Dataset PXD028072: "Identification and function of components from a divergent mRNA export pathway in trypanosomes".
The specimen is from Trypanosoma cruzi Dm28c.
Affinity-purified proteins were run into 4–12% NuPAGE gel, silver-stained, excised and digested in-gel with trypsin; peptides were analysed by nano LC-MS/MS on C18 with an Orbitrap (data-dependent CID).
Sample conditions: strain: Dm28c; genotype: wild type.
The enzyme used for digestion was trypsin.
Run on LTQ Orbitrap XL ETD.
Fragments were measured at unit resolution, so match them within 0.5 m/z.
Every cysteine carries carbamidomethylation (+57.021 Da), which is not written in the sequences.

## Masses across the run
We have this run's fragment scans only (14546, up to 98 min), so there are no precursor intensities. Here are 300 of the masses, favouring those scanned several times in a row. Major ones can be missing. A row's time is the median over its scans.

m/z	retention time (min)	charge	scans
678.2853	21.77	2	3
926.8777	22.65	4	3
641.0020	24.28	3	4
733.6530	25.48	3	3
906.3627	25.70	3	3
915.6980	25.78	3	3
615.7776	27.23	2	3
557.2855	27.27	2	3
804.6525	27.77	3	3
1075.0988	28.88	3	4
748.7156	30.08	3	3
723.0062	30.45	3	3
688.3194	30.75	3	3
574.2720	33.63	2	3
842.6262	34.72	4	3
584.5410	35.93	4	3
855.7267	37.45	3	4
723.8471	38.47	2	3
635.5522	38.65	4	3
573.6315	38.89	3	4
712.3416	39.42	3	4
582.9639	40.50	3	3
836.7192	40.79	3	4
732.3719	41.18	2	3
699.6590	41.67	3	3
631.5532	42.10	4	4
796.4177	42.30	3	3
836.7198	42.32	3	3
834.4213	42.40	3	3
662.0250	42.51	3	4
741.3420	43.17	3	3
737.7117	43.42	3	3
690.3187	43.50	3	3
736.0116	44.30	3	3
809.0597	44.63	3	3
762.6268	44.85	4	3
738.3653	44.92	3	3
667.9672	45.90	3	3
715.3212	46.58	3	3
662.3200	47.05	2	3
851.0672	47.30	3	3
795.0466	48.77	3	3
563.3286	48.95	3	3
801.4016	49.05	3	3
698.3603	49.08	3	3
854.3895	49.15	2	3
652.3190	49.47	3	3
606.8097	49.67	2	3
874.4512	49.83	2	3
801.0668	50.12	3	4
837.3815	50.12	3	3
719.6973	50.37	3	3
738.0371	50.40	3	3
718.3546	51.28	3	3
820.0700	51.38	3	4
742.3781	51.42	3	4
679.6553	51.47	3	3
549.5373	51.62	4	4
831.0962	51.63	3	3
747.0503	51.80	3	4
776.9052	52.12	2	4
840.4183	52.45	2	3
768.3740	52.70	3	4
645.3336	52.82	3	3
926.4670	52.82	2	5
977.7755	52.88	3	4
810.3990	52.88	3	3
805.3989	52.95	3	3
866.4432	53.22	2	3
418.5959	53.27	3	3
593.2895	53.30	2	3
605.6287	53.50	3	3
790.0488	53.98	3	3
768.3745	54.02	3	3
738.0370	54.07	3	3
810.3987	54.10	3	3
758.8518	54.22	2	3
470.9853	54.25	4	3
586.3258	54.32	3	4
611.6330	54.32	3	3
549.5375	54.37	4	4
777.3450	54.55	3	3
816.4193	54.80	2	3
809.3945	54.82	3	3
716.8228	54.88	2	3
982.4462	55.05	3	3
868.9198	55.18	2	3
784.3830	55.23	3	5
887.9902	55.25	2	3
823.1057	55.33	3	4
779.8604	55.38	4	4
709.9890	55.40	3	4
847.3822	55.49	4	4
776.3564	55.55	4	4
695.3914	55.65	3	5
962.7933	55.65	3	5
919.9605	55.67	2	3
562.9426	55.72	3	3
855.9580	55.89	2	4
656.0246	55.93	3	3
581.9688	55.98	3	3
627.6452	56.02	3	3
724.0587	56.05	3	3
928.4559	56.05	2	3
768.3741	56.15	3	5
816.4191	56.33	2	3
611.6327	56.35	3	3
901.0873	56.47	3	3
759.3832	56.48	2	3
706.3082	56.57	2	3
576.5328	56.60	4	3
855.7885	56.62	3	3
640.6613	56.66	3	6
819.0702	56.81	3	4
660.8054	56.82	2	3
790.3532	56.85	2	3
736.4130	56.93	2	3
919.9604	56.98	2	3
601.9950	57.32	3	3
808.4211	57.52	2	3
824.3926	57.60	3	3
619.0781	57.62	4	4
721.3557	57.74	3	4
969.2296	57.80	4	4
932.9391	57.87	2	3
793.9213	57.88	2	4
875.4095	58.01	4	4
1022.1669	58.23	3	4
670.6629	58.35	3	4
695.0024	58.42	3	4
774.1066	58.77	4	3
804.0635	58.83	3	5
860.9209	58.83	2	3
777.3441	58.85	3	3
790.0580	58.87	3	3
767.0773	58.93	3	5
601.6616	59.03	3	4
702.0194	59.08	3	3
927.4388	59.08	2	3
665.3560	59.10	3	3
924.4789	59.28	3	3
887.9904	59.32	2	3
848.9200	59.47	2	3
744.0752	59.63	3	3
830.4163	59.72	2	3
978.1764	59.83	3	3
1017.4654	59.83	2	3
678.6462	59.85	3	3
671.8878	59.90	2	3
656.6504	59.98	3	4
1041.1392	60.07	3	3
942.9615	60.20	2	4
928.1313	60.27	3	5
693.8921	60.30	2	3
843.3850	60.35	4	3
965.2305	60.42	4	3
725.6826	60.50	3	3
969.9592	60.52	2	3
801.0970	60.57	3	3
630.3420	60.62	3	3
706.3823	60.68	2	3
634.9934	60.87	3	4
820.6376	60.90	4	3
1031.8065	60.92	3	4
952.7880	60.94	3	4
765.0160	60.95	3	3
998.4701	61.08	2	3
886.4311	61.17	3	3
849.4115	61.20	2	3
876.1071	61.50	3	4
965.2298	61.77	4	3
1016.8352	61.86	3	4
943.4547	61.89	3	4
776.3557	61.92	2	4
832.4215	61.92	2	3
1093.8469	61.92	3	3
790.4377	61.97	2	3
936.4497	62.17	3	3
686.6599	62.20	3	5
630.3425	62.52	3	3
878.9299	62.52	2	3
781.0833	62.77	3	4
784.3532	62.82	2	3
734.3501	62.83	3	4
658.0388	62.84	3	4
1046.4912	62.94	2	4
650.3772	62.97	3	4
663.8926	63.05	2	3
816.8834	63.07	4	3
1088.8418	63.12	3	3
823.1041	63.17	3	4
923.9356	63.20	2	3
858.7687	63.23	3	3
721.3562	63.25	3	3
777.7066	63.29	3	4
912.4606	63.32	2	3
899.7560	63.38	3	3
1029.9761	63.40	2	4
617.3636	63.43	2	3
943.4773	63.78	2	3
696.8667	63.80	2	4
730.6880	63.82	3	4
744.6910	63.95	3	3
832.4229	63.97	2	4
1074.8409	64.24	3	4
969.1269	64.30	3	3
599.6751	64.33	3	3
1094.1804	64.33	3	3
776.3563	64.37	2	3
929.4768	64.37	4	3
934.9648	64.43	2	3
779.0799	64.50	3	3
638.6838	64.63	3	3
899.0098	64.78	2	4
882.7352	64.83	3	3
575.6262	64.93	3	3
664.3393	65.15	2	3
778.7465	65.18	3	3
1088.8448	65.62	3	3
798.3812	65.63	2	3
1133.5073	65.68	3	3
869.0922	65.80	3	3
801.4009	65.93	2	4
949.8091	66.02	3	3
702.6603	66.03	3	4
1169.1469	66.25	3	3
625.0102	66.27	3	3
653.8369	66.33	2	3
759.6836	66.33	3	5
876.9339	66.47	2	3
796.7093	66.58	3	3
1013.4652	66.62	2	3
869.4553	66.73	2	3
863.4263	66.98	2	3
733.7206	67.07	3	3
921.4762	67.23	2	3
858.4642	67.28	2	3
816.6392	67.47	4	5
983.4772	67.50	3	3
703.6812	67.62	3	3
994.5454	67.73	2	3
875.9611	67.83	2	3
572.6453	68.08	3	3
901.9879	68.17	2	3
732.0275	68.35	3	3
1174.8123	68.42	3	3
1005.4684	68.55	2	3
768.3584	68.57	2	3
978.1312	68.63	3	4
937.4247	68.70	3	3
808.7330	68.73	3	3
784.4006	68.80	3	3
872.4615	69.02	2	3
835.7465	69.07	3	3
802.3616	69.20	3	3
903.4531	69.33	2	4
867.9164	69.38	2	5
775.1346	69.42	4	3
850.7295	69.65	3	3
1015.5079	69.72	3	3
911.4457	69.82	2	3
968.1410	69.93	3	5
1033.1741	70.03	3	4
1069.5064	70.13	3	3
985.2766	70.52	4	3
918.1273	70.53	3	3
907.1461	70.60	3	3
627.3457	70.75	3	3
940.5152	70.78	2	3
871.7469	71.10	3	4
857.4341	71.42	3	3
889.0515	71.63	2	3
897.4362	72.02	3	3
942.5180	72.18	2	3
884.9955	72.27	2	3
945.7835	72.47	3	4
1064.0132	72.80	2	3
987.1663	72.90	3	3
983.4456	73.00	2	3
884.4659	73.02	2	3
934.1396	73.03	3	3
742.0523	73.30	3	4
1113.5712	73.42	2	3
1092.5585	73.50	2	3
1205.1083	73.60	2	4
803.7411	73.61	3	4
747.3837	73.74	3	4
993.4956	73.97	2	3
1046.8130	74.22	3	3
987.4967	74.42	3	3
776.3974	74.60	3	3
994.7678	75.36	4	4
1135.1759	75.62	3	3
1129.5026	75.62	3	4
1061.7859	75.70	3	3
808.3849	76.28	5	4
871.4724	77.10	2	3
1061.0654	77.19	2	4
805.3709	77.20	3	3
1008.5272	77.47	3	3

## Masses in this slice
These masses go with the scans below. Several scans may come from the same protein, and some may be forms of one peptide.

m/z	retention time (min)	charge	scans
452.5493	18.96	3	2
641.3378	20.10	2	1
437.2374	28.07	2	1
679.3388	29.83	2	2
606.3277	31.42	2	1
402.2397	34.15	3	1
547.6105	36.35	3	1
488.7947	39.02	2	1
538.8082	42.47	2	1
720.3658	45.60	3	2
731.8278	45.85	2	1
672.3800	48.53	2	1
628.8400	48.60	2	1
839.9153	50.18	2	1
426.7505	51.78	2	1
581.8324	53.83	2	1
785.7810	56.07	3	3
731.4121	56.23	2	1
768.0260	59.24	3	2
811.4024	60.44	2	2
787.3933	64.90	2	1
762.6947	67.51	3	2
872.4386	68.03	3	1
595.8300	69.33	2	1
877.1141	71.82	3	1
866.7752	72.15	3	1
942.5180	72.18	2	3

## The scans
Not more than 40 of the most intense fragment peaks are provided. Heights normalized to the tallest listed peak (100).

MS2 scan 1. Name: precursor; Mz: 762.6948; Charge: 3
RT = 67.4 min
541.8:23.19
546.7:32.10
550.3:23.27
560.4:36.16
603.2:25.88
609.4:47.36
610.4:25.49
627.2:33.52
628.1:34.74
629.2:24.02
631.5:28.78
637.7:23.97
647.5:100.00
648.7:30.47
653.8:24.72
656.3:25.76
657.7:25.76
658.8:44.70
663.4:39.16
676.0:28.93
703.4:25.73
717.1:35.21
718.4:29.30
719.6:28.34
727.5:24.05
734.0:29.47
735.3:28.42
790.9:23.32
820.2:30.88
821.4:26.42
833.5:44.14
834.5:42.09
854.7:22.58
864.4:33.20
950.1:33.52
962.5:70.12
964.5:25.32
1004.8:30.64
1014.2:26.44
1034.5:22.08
Shortlist:
- DGAGSATLSMAYAGAEWSNSVLK (0.60)
Protein: Malate dehydrogenase (TCDM_04026, V5BHN5), if the peptide is right
Assignments:
mz,ion
560.4,y5
627.2,b14++
647.5,y6
718.4,b16-H2O++
727.5,b16++
833.5,y7
950.1,y18++
962.5,y8 or b11
964.5,b20++
1014.2,b21++

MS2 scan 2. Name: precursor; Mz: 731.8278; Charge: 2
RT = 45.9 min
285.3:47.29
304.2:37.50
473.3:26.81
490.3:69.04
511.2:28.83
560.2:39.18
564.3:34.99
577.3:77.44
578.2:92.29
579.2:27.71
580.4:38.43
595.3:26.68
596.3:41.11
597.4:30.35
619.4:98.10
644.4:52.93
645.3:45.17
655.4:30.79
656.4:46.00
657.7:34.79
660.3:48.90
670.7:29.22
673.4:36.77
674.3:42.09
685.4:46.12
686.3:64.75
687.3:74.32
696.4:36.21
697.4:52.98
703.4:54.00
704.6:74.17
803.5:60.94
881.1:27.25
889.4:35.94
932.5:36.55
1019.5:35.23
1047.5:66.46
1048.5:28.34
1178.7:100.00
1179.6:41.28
Shortlist:
- NGIMDEALEGEER (0.99)
Protein: a variant or close relative of Nodulin-like domain-containing protein (TCDM_08887, V5BFV8)
Assignments:
mz,ion
285.3,b3
304.2,y2
473.3,y4-NH3
490.3,y4
619.4,y5
660.3,b6
803.5,y7
932.5,y8
1047.5,y9
1048.5,y9 isotope
1178.7,y10
1179.6,y10 isotope

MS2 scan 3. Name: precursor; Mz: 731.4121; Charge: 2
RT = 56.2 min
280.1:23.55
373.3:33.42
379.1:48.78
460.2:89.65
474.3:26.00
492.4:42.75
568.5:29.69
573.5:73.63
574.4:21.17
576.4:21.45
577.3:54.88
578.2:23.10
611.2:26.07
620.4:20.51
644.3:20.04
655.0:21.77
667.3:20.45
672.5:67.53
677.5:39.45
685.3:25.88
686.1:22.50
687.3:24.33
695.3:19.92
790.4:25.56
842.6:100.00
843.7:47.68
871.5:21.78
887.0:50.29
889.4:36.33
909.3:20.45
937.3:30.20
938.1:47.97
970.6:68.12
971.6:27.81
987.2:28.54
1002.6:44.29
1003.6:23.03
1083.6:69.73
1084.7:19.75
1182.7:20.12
Shortlist:
- (fo)-HNVLQGLVLSPTR (0.75)
Protein: Probable eukaryotic initiation factor 4A (Tc00.1047053511585.190, Q4E162), if the peptide is right
Assignments:
mz,ion
280.1,b2
373.3,y3
379.1,b3
460.2,y4
474.3,b4-H2O
492.4,b4
573.5,y5
574.4,y5 isotope
620.4,b5
672.5,y6
677.5,b6
790.4,b7
842.6,y8
843.7,y8 isotope
871.5,b8-H2O
889.4,b8
970.6,y9
971.6,y9 isotope
1002.6,b9
1003.6,b9 isotope
1083.6,y10
1084.7,y10 isotope
1182.7,y11

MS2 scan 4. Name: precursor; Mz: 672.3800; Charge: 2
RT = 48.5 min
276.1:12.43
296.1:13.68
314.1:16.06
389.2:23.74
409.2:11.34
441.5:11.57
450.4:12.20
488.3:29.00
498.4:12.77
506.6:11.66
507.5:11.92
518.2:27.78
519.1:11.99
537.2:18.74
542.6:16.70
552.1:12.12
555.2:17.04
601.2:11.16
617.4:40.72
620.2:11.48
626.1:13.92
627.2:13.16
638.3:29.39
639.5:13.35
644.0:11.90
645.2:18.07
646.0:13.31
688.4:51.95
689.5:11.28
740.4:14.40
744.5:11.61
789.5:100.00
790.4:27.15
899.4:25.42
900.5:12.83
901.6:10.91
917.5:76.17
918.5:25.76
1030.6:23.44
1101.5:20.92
Shortlist:
- ELALQTAEVITR (0.99)
Protein: Probable eukaryotic initiation factor 4A (Tc00.1047053511585.190, Q4E162)
Assignments:
mz,ion
276.1,y2
296.1,b3-H2O
314.1,b3
389.2,y3
409.2,b4-H2O
488.3,y4
537.2,b5-H2O
555.2,b5
617.4,y5
638.3,b6-H2O
639.5,b6-H2O isotope
688.4,y6
689.5,y6 isotope
789.5,y7
790.4,y7 isotope
917.5,y8
918.5,y8 isotope
1030.6,y9
1101.5,y10

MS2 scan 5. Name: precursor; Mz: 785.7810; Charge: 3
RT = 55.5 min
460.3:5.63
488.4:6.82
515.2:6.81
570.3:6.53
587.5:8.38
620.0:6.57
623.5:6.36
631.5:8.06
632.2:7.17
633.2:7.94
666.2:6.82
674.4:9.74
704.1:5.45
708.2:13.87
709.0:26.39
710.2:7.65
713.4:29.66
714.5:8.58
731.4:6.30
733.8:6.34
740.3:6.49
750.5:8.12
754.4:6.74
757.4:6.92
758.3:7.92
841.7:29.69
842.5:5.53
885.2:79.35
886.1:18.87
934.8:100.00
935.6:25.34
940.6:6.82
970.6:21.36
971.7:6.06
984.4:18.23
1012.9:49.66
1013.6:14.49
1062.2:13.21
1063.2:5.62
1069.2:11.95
Shortlist:
- AFIGVVSNPVNSTVPIAAETLKK (0.90)
Protein: Malate dehydrogenase (TCDM_04026, V5BHN5)
Assignments:
mz,ion
488.4,b5
587.5,b6
674.4,b7
713.4,y21+++
841.7,y16++
885.2,y17++
934.8,y18++
970.6,y9
971.7,y9 isotope
1012.9,y20++
1069.2,y21++

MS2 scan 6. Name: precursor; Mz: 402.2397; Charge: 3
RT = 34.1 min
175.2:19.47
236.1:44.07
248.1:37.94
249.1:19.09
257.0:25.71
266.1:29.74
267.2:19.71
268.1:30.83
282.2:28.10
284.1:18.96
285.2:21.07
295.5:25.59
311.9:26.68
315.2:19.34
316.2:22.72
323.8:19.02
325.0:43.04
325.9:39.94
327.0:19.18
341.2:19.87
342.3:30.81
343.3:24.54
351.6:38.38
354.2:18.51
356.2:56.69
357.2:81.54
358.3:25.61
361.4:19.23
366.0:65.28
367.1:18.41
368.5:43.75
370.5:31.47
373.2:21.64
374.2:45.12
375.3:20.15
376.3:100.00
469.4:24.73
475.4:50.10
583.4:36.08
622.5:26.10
Shortlist:
- KGVAINFVTQK (0.99)
Protein: Probable eukaryotic initiation factor 4A (Tc00.1047053511585.190, Q4E162)
Assignments:
mz,ion
285.2,b3
311.9,y5++
356.2,b4
366.0,b7++
376.3,y3
469.4,b5
475.4,y4
583.4,b6
622.5,y5

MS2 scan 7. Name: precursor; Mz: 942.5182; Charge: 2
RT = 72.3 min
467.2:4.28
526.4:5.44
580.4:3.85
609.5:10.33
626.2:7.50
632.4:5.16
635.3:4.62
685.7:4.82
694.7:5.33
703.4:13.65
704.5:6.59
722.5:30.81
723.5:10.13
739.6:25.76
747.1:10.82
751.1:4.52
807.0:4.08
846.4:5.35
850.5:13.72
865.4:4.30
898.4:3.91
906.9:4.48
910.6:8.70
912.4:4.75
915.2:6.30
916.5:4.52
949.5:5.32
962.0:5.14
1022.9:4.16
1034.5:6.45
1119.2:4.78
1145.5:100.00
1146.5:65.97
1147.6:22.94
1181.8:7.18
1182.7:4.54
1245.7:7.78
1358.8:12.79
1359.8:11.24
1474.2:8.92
Shortlist:
- LGELLNVPVVFAPDCLK (0.90)
Protein: Phosphoglycerate kinase (C4B63_22g312, A0A2V2VLY5)
Assignments:
mz,ion
526.4,b5
632.4,y5
703.4,y6
704.5,y6 isotope
722.5,b7-NH3
723.5,b7-NH3 isotope
739.6,b7
850.5,y7
949.5,y8
1145.5,y10
1146.5,y10 isotope
1181.8,b11
1182.7,b11 isotope
1358.8,y12
1359.8,y12 isotope

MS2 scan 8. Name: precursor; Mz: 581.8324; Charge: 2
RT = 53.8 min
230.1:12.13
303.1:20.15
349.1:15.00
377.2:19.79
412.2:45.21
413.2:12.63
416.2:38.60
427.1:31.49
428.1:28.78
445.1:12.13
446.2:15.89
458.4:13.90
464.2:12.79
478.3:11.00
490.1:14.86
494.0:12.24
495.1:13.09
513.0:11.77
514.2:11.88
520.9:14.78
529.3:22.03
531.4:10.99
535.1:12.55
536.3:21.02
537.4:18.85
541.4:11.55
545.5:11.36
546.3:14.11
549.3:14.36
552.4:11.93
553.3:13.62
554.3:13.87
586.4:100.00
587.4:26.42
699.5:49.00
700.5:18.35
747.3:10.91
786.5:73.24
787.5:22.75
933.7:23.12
Shortlist:
- TGAFSIGLLQR (0.99)
Protein: Probable eukaryotic initiation factor 4A (Tc00.1047053511585.190, Q4E162)
Assignments:
mz,ion
230.1,b3
303.1,y2
349.1,a4
377.2,b4
416.2,y3
446.2,b5-H2O
464.2,b5
529.3,y4
531.4,y10++
549.3,a6
586.4,y5
587.4,y5 isotope
699.5,y6
700.5,y6 isotope
747.3,b8
786.5,y7
787.5,y7 isotope
933.7,y8

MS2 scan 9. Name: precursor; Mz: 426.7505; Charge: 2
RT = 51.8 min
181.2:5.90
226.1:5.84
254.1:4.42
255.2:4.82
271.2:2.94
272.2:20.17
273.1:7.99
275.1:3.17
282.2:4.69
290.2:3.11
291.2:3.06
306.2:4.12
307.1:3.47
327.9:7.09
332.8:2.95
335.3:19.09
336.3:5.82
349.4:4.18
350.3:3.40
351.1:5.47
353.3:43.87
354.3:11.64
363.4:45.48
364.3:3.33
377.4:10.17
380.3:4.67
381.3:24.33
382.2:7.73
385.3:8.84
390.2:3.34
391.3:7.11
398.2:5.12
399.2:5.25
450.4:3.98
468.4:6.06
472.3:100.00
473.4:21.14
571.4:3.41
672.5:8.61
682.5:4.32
Shortlist:
- (pyro)-QVAVSIPR (0.99)
Protein: Zn-finger protein (TCDM_06286, V5DD36)
Assignments:
mz,ion
255.2,y2-NH3
272.2,y2
282.2,b3
353.3,a4
381.3,b4
382.2,b4 isotope
385.3,y3
468.4,b5
472.3,y4
473.4,y4 isotope
571.4,y5

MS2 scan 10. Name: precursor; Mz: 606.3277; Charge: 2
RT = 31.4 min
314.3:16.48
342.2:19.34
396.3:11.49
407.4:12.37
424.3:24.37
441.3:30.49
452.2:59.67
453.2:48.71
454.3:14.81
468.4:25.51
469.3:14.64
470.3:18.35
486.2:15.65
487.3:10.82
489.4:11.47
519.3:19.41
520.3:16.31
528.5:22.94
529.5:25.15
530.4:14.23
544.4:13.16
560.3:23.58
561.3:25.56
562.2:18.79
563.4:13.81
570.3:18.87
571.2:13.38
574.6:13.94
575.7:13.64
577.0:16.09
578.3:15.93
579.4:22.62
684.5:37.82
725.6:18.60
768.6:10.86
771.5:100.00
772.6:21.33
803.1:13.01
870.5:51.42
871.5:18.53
Shortlist:
- GANVVSPNIGQR (0.90)
Protein: Quinone oxidoreductase (TCDM_00376, V5BXF0)
Assignments:
mz,ion
314.3,a4
342.2,b4
424.3,b5-NH3
441.3,b5
528.5,b6
684.5,y6
771.5,y7
772.6,y7 isotope
870.5,y8
871.5,y8 isotope

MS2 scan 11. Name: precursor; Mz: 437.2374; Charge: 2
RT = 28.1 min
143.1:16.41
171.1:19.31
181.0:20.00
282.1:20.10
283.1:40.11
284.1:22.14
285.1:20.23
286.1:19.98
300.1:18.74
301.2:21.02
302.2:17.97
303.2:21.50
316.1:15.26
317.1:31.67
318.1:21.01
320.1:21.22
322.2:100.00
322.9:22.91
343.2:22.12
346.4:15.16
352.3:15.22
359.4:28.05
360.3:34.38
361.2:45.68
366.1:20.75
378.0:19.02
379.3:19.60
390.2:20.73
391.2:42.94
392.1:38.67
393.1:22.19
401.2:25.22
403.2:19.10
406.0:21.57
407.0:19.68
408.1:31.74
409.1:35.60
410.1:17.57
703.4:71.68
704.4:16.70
Shortlist:
- GIDQVDVK (0.90)
Protein: Phosphoglycerate kinase (C4B63_22g312, A0A2V2VLY5)
Assignments:
mz,ion
143.1,a2
171.1,b2
343.2,y3-H2O or y6-H2O++
352.3,y6++
361.2,y3
409.1,y7++
703.4,y6
704.4,y6 isotope

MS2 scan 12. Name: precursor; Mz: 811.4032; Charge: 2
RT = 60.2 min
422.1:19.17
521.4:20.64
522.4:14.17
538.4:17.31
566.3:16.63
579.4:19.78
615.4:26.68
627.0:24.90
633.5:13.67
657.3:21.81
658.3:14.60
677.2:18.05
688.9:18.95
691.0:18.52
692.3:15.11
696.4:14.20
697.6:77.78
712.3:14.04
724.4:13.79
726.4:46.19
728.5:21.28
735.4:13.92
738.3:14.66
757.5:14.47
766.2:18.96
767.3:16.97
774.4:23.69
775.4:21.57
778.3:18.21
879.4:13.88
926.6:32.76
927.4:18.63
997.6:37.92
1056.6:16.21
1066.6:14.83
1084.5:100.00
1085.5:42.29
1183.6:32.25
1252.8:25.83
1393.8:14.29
Shortlist:
- NNPLVSALSCYDLR (0.98)
Protein: Malate dehydrogenase (TCDM_04026, V5BHN5)
Assignments:
mz,ion
521.4,b5-NH3
538.4,b5
566.3,y4
696.4,b7
697.6,y12++
726.4,y5
879.4,b9-NH3
926.6,y7
927.4,y7 isotope
997.6,y8
1056.6,b10
1066.6,y9-H2O
1084.5,y9
1085.5,y9 isotope
1183.6,y10
1393.8,y12

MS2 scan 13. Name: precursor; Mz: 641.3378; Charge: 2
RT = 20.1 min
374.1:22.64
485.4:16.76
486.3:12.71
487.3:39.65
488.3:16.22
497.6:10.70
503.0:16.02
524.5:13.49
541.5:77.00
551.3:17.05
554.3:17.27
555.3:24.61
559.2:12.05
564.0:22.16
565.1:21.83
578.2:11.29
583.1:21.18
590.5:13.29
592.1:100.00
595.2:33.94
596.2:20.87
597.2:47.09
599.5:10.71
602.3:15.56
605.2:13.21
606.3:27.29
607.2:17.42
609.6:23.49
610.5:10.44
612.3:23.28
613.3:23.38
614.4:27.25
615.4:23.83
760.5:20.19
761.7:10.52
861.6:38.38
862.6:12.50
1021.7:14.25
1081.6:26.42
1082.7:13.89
Shortlist:
- VTGYTKEEINK (0.99)
Protein: Malate dehydrogenase (TCDM_04026, V5BHN5)
Assignments:
mz,ion
374.1,y3
485.4,y4-H2O
541.5,y9++
592.1,y10++
614.4,y5-H2O
760.5,y6
861.6,y7
862.6,y7 isotope
1021.7,b9
1081.6,y9
1082.7,y9 isotope

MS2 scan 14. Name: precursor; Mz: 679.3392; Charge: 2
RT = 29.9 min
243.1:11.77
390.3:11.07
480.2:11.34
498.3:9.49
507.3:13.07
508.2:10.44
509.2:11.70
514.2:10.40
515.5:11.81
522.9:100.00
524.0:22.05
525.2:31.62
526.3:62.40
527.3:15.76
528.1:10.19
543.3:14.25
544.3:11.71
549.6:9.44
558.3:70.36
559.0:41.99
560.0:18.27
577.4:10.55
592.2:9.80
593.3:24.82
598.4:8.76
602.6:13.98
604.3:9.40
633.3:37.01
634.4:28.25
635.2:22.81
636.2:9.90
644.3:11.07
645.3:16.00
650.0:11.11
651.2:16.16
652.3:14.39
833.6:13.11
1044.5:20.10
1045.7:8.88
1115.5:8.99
Shortlist:
- LEAPNSINESQR (0.90)
Protein: Nodulin-like domain-containing protein (TCDM_08887, V5BFV8)
Assignments:
mz,ion
243.1,b2
390.3,y3
507.3,b5-H2O
522.9,y9++
525.2,b5
558.3,y10++
633.3,y5
1044.5,y9
1045.7,y9 isotope
1115.5,y10

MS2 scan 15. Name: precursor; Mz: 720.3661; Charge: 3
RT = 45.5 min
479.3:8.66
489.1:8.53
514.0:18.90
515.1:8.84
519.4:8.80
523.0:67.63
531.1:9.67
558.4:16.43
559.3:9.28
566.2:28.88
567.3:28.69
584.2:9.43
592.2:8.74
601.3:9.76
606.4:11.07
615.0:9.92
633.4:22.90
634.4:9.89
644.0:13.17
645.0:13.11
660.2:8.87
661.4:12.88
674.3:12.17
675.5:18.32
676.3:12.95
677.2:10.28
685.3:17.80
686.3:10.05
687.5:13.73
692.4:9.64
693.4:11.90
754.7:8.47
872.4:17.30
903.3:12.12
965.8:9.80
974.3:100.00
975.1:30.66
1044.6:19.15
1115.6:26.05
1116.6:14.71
Shortlist:
- VLGFNDRLEAPNSINESQR (0.90)
Protein: Nodulin-like domain-containing protein (TCDM_08887, V5BFV8)
Assignments:
mz,ion
514.0,b9-H2O++ or y9-H2O++
519.4,y4
523.0,y9++ or b9++
558.4,y10++ or b10++
633.4,y5
634.4,y5 isotope
974.3,y17++
1044.6,y9 or b9
1115.6,y10 or b10

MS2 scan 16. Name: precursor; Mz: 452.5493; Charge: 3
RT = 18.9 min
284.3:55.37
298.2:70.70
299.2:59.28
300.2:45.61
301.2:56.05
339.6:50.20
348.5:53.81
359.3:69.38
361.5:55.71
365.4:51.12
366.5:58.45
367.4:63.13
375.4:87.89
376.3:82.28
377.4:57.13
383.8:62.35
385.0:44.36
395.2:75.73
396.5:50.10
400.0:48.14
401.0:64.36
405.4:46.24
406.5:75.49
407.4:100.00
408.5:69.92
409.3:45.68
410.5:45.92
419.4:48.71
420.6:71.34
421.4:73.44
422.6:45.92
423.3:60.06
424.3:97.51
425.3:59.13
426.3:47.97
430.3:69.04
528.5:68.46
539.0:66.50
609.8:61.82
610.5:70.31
Shortlist:
- HYTEEEHAIAR (0.98)
Protein: Nodulin-like domain-containing protein (TCDM_08887, V5BFV8)
Assignments:
mz,ion
284.3,y5++
301.2,b2
359.3,y3
395.2,b6++
430.3,y4
528.5,y9++
609.8,y10++

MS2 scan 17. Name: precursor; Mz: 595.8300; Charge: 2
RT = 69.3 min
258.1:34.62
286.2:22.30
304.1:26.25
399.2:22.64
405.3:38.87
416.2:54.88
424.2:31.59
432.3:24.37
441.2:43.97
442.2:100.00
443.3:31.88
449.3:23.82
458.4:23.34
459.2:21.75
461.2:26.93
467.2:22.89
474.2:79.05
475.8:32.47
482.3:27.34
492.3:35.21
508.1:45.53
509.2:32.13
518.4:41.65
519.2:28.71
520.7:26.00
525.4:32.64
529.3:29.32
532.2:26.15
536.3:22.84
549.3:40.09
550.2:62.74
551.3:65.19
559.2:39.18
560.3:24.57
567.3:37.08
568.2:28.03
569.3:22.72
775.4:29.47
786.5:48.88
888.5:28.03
Relative to scan 8, the neutral mass is about 28.00 Da heavier. Shared peaks include that scan's y3, y4 and y7. Moved by the same mass: that scan's b3 to 258.1, b4 to 405.3, b5 to 492.3, b8 to 775.4.
Shortlist:
- (fo)-TGAFSIGLLQR (0.90)
Protein: Probable eukaryotic initiation factor 4A (Tc00.1047053511585.190, Q4E162)
Assignments:
mz,ion
258.1,b3
286.2,y2-NH3
399.2,y3-NH3
405.3,b4
416.2,y3
458.4,y8-H2O++
467.2,y8++
474.2,b5-H2O
492.3,b5
529.3,y4
775.4,b8
786.5,y7
888.5,b9

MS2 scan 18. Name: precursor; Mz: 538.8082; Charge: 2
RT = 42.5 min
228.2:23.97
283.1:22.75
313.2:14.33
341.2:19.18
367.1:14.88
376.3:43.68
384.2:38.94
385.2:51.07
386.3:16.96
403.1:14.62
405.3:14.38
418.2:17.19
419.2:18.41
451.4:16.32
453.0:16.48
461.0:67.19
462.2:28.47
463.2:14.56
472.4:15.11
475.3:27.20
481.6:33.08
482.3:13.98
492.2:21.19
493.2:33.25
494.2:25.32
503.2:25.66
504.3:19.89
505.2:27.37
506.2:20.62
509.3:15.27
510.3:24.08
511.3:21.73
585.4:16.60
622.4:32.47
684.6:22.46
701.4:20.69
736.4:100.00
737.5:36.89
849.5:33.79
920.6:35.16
Relative to scan 6, the neutral mass is about 128.10 Da lighter. Recurring here: that scan's y3, y4 and y5. Moved by the same mass: scan 6's b4 to 228.2 (b3 here), b5 to 341.2 (b4 here).
Shortlist:
- GVAINFVTQK (0.99)
Protein: Probable eukaryotic initiation factor 4A (Tc00.1047053511585.190, Q4E162)
Assignments:
mz,ion
228.2,b3
313.2,a4
341.2,b4
376.3,y3
461.0,y8++
475.3,y4
510.3,y9++
585.4,b6-NH3
622.4,y5
701.4,b7
736.4,y6
737.5,y6 isotope
849.5,y7
920.6,y8

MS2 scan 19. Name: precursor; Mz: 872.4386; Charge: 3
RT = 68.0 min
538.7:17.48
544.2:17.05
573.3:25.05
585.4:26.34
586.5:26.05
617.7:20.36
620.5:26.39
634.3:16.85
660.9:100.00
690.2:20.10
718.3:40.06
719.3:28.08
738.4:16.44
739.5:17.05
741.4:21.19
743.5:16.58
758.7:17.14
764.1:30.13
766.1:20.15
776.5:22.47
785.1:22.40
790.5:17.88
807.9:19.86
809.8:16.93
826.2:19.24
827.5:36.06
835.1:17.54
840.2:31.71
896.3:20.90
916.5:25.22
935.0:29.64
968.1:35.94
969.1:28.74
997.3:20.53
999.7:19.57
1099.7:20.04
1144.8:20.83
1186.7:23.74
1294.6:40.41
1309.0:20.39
Shortlist:
- AVEAPLVTEGVDIPDGYM(ox)ALDIGPR via the M+1 peak (0.25)
Protein: Phosphoglycerate kinase (C4B63_22g312, A0A2V2VLY5), if the peptide is right
Assignments:
mz,ion
660.9,y12++
741.4,y7
968.1,y18++
1294.6,b13

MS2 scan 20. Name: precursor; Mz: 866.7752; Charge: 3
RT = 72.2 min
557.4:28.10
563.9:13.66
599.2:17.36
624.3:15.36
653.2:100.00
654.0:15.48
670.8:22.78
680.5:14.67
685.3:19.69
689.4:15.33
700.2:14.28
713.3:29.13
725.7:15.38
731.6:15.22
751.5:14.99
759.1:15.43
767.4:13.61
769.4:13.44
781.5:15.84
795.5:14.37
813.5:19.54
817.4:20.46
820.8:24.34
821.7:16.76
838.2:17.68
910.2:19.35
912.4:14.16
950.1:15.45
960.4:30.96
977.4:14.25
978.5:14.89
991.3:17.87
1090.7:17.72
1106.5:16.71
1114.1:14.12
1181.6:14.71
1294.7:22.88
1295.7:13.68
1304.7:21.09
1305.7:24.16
Shortlist:
- AVEAPLVTEGVDIPDGYMALDIGPR (0.90)
Protein: Phosphoglycerate kinase (C4B63_22g312, A0A2V2VLY5)
Assignments:
mz,ion
557.4,y5
653.2,y12++
680.5,b7
781.5,b8
960.4,y18++
1181.6,b12
1294.7,b13
1295.7,b13 isotope
1304.7,y12

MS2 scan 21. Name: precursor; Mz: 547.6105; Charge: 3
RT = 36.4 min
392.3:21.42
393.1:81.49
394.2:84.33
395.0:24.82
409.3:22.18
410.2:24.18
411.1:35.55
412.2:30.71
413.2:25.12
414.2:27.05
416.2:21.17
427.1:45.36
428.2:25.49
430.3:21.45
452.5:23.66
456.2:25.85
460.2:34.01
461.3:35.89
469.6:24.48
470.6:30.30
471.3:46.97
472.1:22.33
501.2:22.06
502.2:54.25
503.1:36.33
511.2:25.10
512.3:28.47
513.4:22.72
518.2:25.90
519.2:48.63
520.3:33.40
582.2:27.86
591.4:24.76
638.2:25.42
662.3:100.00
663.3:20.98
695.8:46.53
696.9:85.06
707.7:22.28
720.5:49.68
Shortlist:
- (pyro)-QHTQLFLQHYQSK (0.90)
Protein: ATPase alpha subunit (TCDM_07023, V5AVB0)
Assignments:
mz,ion
452.5,y7++
582.2,y9++
591.4,b5
662.3,y5
663.3,y5 isotope
696.9,y11++

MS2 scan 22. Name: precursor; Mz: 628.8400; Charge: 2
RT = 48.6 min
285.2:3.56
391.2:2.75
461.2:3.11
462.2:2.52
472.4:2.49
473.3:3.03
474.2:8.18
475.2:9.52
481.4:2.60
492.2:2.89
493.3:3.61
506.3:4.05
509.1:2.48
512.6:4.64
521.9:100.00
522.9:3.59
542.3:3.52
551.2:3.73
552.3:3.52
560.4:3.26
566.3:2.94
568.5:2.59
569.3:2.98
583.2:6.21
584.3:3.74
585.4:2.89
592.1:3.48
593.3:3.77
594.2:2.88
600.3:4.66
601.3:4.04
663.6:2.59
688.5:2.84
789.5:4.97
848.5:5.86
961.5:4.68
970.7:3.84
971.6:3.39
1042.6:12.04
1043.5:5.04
Shortlist:
- TLPGVAVLDDKE (0.90)
Protein: Phosphoglycerate kinase (C4B63_22g312, A0A2V2VLY5)
Assignments:
mz,ion
391.2,y3
506.3,y4
521.9,y10++
789.5,y7
848.5,b9-H2O
1042.6,y10
1043.5,y10 isotope

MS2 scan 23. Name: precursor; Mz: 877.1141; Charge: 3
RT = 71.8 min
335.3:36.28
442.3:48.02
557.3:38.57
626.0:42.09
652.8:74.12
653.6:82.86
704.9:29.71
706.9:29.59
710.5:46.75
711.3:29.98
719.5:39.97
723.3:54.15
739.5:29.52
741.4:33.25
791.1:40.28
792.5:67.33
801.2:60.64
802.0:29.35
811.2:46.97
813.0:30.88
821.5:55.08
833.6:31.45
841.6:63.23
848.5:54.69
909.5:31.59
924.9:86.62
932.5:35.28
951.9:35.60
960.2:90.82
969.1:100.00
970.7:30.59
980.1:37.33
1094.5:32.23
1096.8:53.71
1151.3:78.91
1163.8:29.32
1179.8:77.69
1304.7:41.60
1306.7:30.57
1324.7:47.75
Shortlist:
- AVETPLVTEGVDIPDGYMALDIGPR via the M+1 peak (0.90)
Protein: a variant or close relative of Phosphoglycerate kinase (C4B63_22g312, A0A2V2VLY5)
Assignments:
mz,ion
442.3,y4
557.3,y5
652.8,y12++
710.5,b7
741.4,y7
909.5,y17++
960.2,y18++
980.1,b19++
1094.5,b21++
1304.7,y12
1324.7,b13

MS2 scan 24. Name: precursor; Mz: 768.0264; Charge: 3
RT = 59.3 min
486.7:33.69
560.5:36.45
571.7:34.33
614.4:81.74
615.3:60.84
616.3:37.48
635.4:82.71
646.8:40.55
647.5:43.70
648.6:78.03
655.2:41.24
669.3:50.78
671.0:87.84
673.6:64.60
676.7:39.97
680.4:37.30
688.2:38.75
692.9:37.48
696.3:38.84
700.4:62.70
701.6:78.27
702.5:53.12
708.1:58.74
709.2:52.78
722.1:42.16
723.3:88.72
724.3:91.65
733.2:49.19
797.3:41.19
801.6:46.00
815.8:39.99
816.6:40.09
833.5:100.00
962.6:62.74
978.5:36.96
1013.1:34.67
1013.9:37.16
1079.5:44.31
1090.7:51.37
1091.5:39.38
Shortlist:
- DGAGSATLSM(ox)AYAGAEWSNSVLK (0.90)
Protein: Malate dehydrogenase (TCDM_04026, V5BHN5)
Assignments:
mz,ion
560.5,y5
635.4,b14++
647.5,y6
671.0,b15++
833.5,y7
962.6,y8
978.5,b11
1090.7,y10
1091.5,y10 isotope

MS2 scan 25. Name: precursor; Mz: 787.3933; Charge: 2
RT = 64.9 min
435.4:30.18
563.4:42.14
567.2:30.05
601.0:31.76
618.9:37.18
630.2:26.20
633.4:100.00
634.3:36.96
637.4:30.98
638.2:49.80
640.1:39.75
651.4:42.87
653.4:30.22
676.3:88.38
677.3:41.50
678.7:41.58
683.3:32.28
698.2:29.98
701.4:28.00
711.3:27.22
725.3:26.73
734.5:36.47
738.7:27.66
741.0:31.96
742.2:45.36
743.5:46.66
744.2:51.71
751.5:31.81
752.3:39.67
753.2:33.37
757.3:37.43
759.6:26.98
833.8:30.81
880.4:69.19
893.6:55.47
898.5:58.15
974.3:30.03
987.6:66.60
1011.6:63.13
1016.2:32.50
Shortlist:
- TVPLEMAGVISEEAQ (0.60)
Protein: Nodulin-like domain-containing protein (TCDM_08887, V5BFV8), if the peptide is right
Assignments:
mz,ion
563.4,y5
653.4,b6-H2O
676.3,y6
677.3,y6 isotope
898.5,b9
1011.6,b10

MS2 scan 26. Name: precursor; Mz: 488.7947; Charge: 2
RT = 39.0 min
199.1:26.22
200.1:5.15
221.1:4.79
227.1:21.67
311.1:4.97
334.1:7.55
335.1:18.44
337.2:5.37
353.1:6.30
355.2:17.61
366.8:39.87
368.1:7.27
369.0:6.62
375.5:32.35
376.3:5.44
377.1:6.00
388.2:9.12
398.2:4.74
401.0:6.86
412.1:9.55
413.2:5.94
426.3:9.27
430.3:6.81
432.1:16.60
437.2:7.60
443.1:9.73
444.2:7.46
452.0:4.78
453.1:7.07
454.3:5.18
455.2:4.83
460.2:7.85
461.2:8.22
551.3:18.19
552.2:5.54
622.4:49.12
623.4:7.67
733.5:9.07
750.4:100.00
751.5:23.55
Shortlist:
- LLQAYGALK (0.99)
Protein: ATPase alpha subunit (TCDM_07023, V5AVB0)
Assignments:
mz,ion
199.1,a2
227.1,b2
337.2,b3-H2O
355.2,b3
375.5,y7++
388.2,y4
398.2,a4
426.3,b4
551.3,y5
552.2,y5 isotope
622.4,y6
623.4,y6 isotope
733.5,y7-NH3
750.4,y7
751.5,y7 isotope

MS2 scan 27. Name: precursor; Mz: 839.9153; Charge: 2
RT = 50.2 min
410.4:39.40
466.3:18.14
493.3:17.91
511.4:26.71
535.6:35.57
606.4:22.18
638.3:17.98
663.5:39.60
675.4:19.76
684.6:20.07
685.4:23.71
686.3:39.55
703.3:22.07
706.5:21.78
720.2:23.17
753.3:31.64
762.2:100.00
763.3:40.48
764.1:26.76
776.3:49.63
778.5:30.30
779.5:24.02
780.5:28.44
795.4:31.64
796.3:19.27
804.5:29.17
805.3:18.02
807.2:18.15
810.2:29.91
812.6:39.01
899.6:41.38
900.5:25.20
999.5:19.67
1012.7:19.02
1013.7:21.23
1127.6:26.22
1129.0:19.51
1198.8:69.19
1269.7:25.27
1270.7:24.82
Shortlist:
- (fo)-GAPGVAADLSHICSPAK (0.65)
Protein: Malate dehydrogenase (TCDM_04026, V5BHN5), if the peptide is right
Assignments:
mz,ion
410.4,b5
675.4,y6
762.2,y15++
780.5,b9
812.6,y7
899.6,y8
900.5,y8 isotope
1012.7,y9
1127.6,y10
1198.8,y11
1269.7,y12
1270.7,y12 isotope

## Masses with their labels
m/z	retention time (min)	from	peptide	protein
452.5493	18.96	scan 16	HYTEEEHAIAR	Nodulin-like domain-containing protein (V5BFV8)
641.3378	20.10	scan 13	VTGYTKEEINK	Malate dehydrogenase (V5BHN5)
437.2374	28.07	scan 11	GIDQVDVK	Phosphoglycerate kinase (A0A2V2VLY5)
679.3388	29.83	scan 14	LEAPNSINESQR	Nodulin-like domain-containing protein (V5BFV8)
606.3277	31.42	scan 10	GANVVSPNIGQR	Quinone oxidoreductase (V5BXF0)
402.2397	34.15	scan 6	KGVAINFVTQK	Tc00.1047053511585.190
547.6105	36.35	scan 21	(pyro)-QHTQLFLQHYQSK	ATPase alpha subunit (V5AVB0)
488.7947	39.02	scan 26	LLQAYGALK	ATPase alpha subunit (V5AVB0)
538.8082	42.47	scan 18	GVAINFVTQK	Tc00.1047053511585.190
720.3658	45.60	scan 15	VLGFNDRLEAPNSINESQR	Nodulin-like domain-containing protein (V5BFV8)
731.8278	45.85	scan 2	NGIMDEALEGEER	a variant or close relative of Nodulin-like domain-containing protein (V5BFV8)
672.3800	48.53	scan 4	ELALQTAEVITR	Tc00.1047053511585.190
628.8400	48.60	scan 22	TLPGVAVLDDKE	Phosphoglycerate kinase (A0A2V2VLY5)
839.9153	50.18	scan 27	(fo)-GAPGVAADLSHICSPAK (uncertain)	Malate dehydrogenase (V5BHN5), if the peptide is right
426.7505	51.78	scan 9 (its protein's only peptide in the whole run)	(pyro)-QVAVSIPR	Zn-finger protein (V5DD36) (rests on one peptide)
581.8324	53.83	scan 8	TGAFSIGLLQR	Tc00.1047053511585.190
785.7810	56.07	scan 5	AFIGVVSNPVNSTVPIAAETLKK	Malate dehydrogenase (V5BHN5)
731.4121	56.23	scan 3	(fo)-HNVLQGLVLSPTR (uncertain)	Tc00.1047053511585.190, if the peptide is right
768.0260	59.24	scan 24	DGAGSATLSM(ox)AYAGAEWSNSVLK	Malate dehydrogenase (V5BHN5)
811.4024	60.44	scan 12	NNPLVSALSCYDLR	Malate dehydrogenase (V5BHN5)
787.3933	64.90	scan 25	TVPLEMAGVISEEAQ (uncertain)	Nodulin-like domain-containing protein (V5BFV8), if the peptide is right
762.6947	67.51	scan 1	DGAGSATLSMAYAGAEWSNSVLK (uncertain)	Malate dehydrogenase (V5BHN5), if the peptide is right
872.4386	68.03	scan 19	AVEAPLVTEGVDIPDGYM(ox)ALDIGPR via the M+1 peak (only a guess)	Phosphoglycerate kinase (A0A2V2VLY5), if the peptide is right
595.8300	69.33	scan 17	(fo)-TGAFSIGLLQR	Tc00.1047053511585.190
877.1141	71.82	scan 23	AVETPLVTEGVDIPDGYMALDIGPR via the M+1 peak	a variant or close relative of Phosphoglycerate kinase (A0A2V2VLY5)
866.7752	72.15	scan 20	AVEAPLVTEGVDIPDGYMALDIGPR	Phosphoglycerate kinase (A0A2V2VLY5)
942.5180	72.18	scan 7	LGELLNVPVVFAPDCLK	Phosphoglycerate kinase (A0A2V2VLY5)

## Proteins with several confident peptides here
- Scans 2, 14, 15 and 16: 4 peptides of Nodulin-like domain-containing protein (TCDM_08887, V5BFV8) or of its close relatives. Scan 25 may belong here too.
- Scans 4, 6, 8, 17 and 18: 4 peptides of Probable eukaryotic initiation factor 4A (Tc00.1047053511585.190, Q4E162). These scans cover residues 77-87, 105-116 and 365-375 of its 404 residues. Scan 3 may belong here too.
- Scans 5, 12, 13 and 24: 4 peptides of Malate dehydrogenase (TCDM_04026, V5BHN5). These scans cover residues 31-44, 62-72, 119-141 and 224-246 of its 318 residues. Scans 1 and 27 may belong here too.
- Scans 7, 11, 20, 22 and 23: 5 peptides of Phosphoglycerate kinase (C4B63_22g312, A0A2V2VLY5) or of its close relatives. Scan 19 may belong here too.
- Scans 21 and 26: 2 peptides of ATPase alpha subunit (TCDM_07023, V5AVB0). These scans cover residues 253-261 and 545-557 of its 581 residues.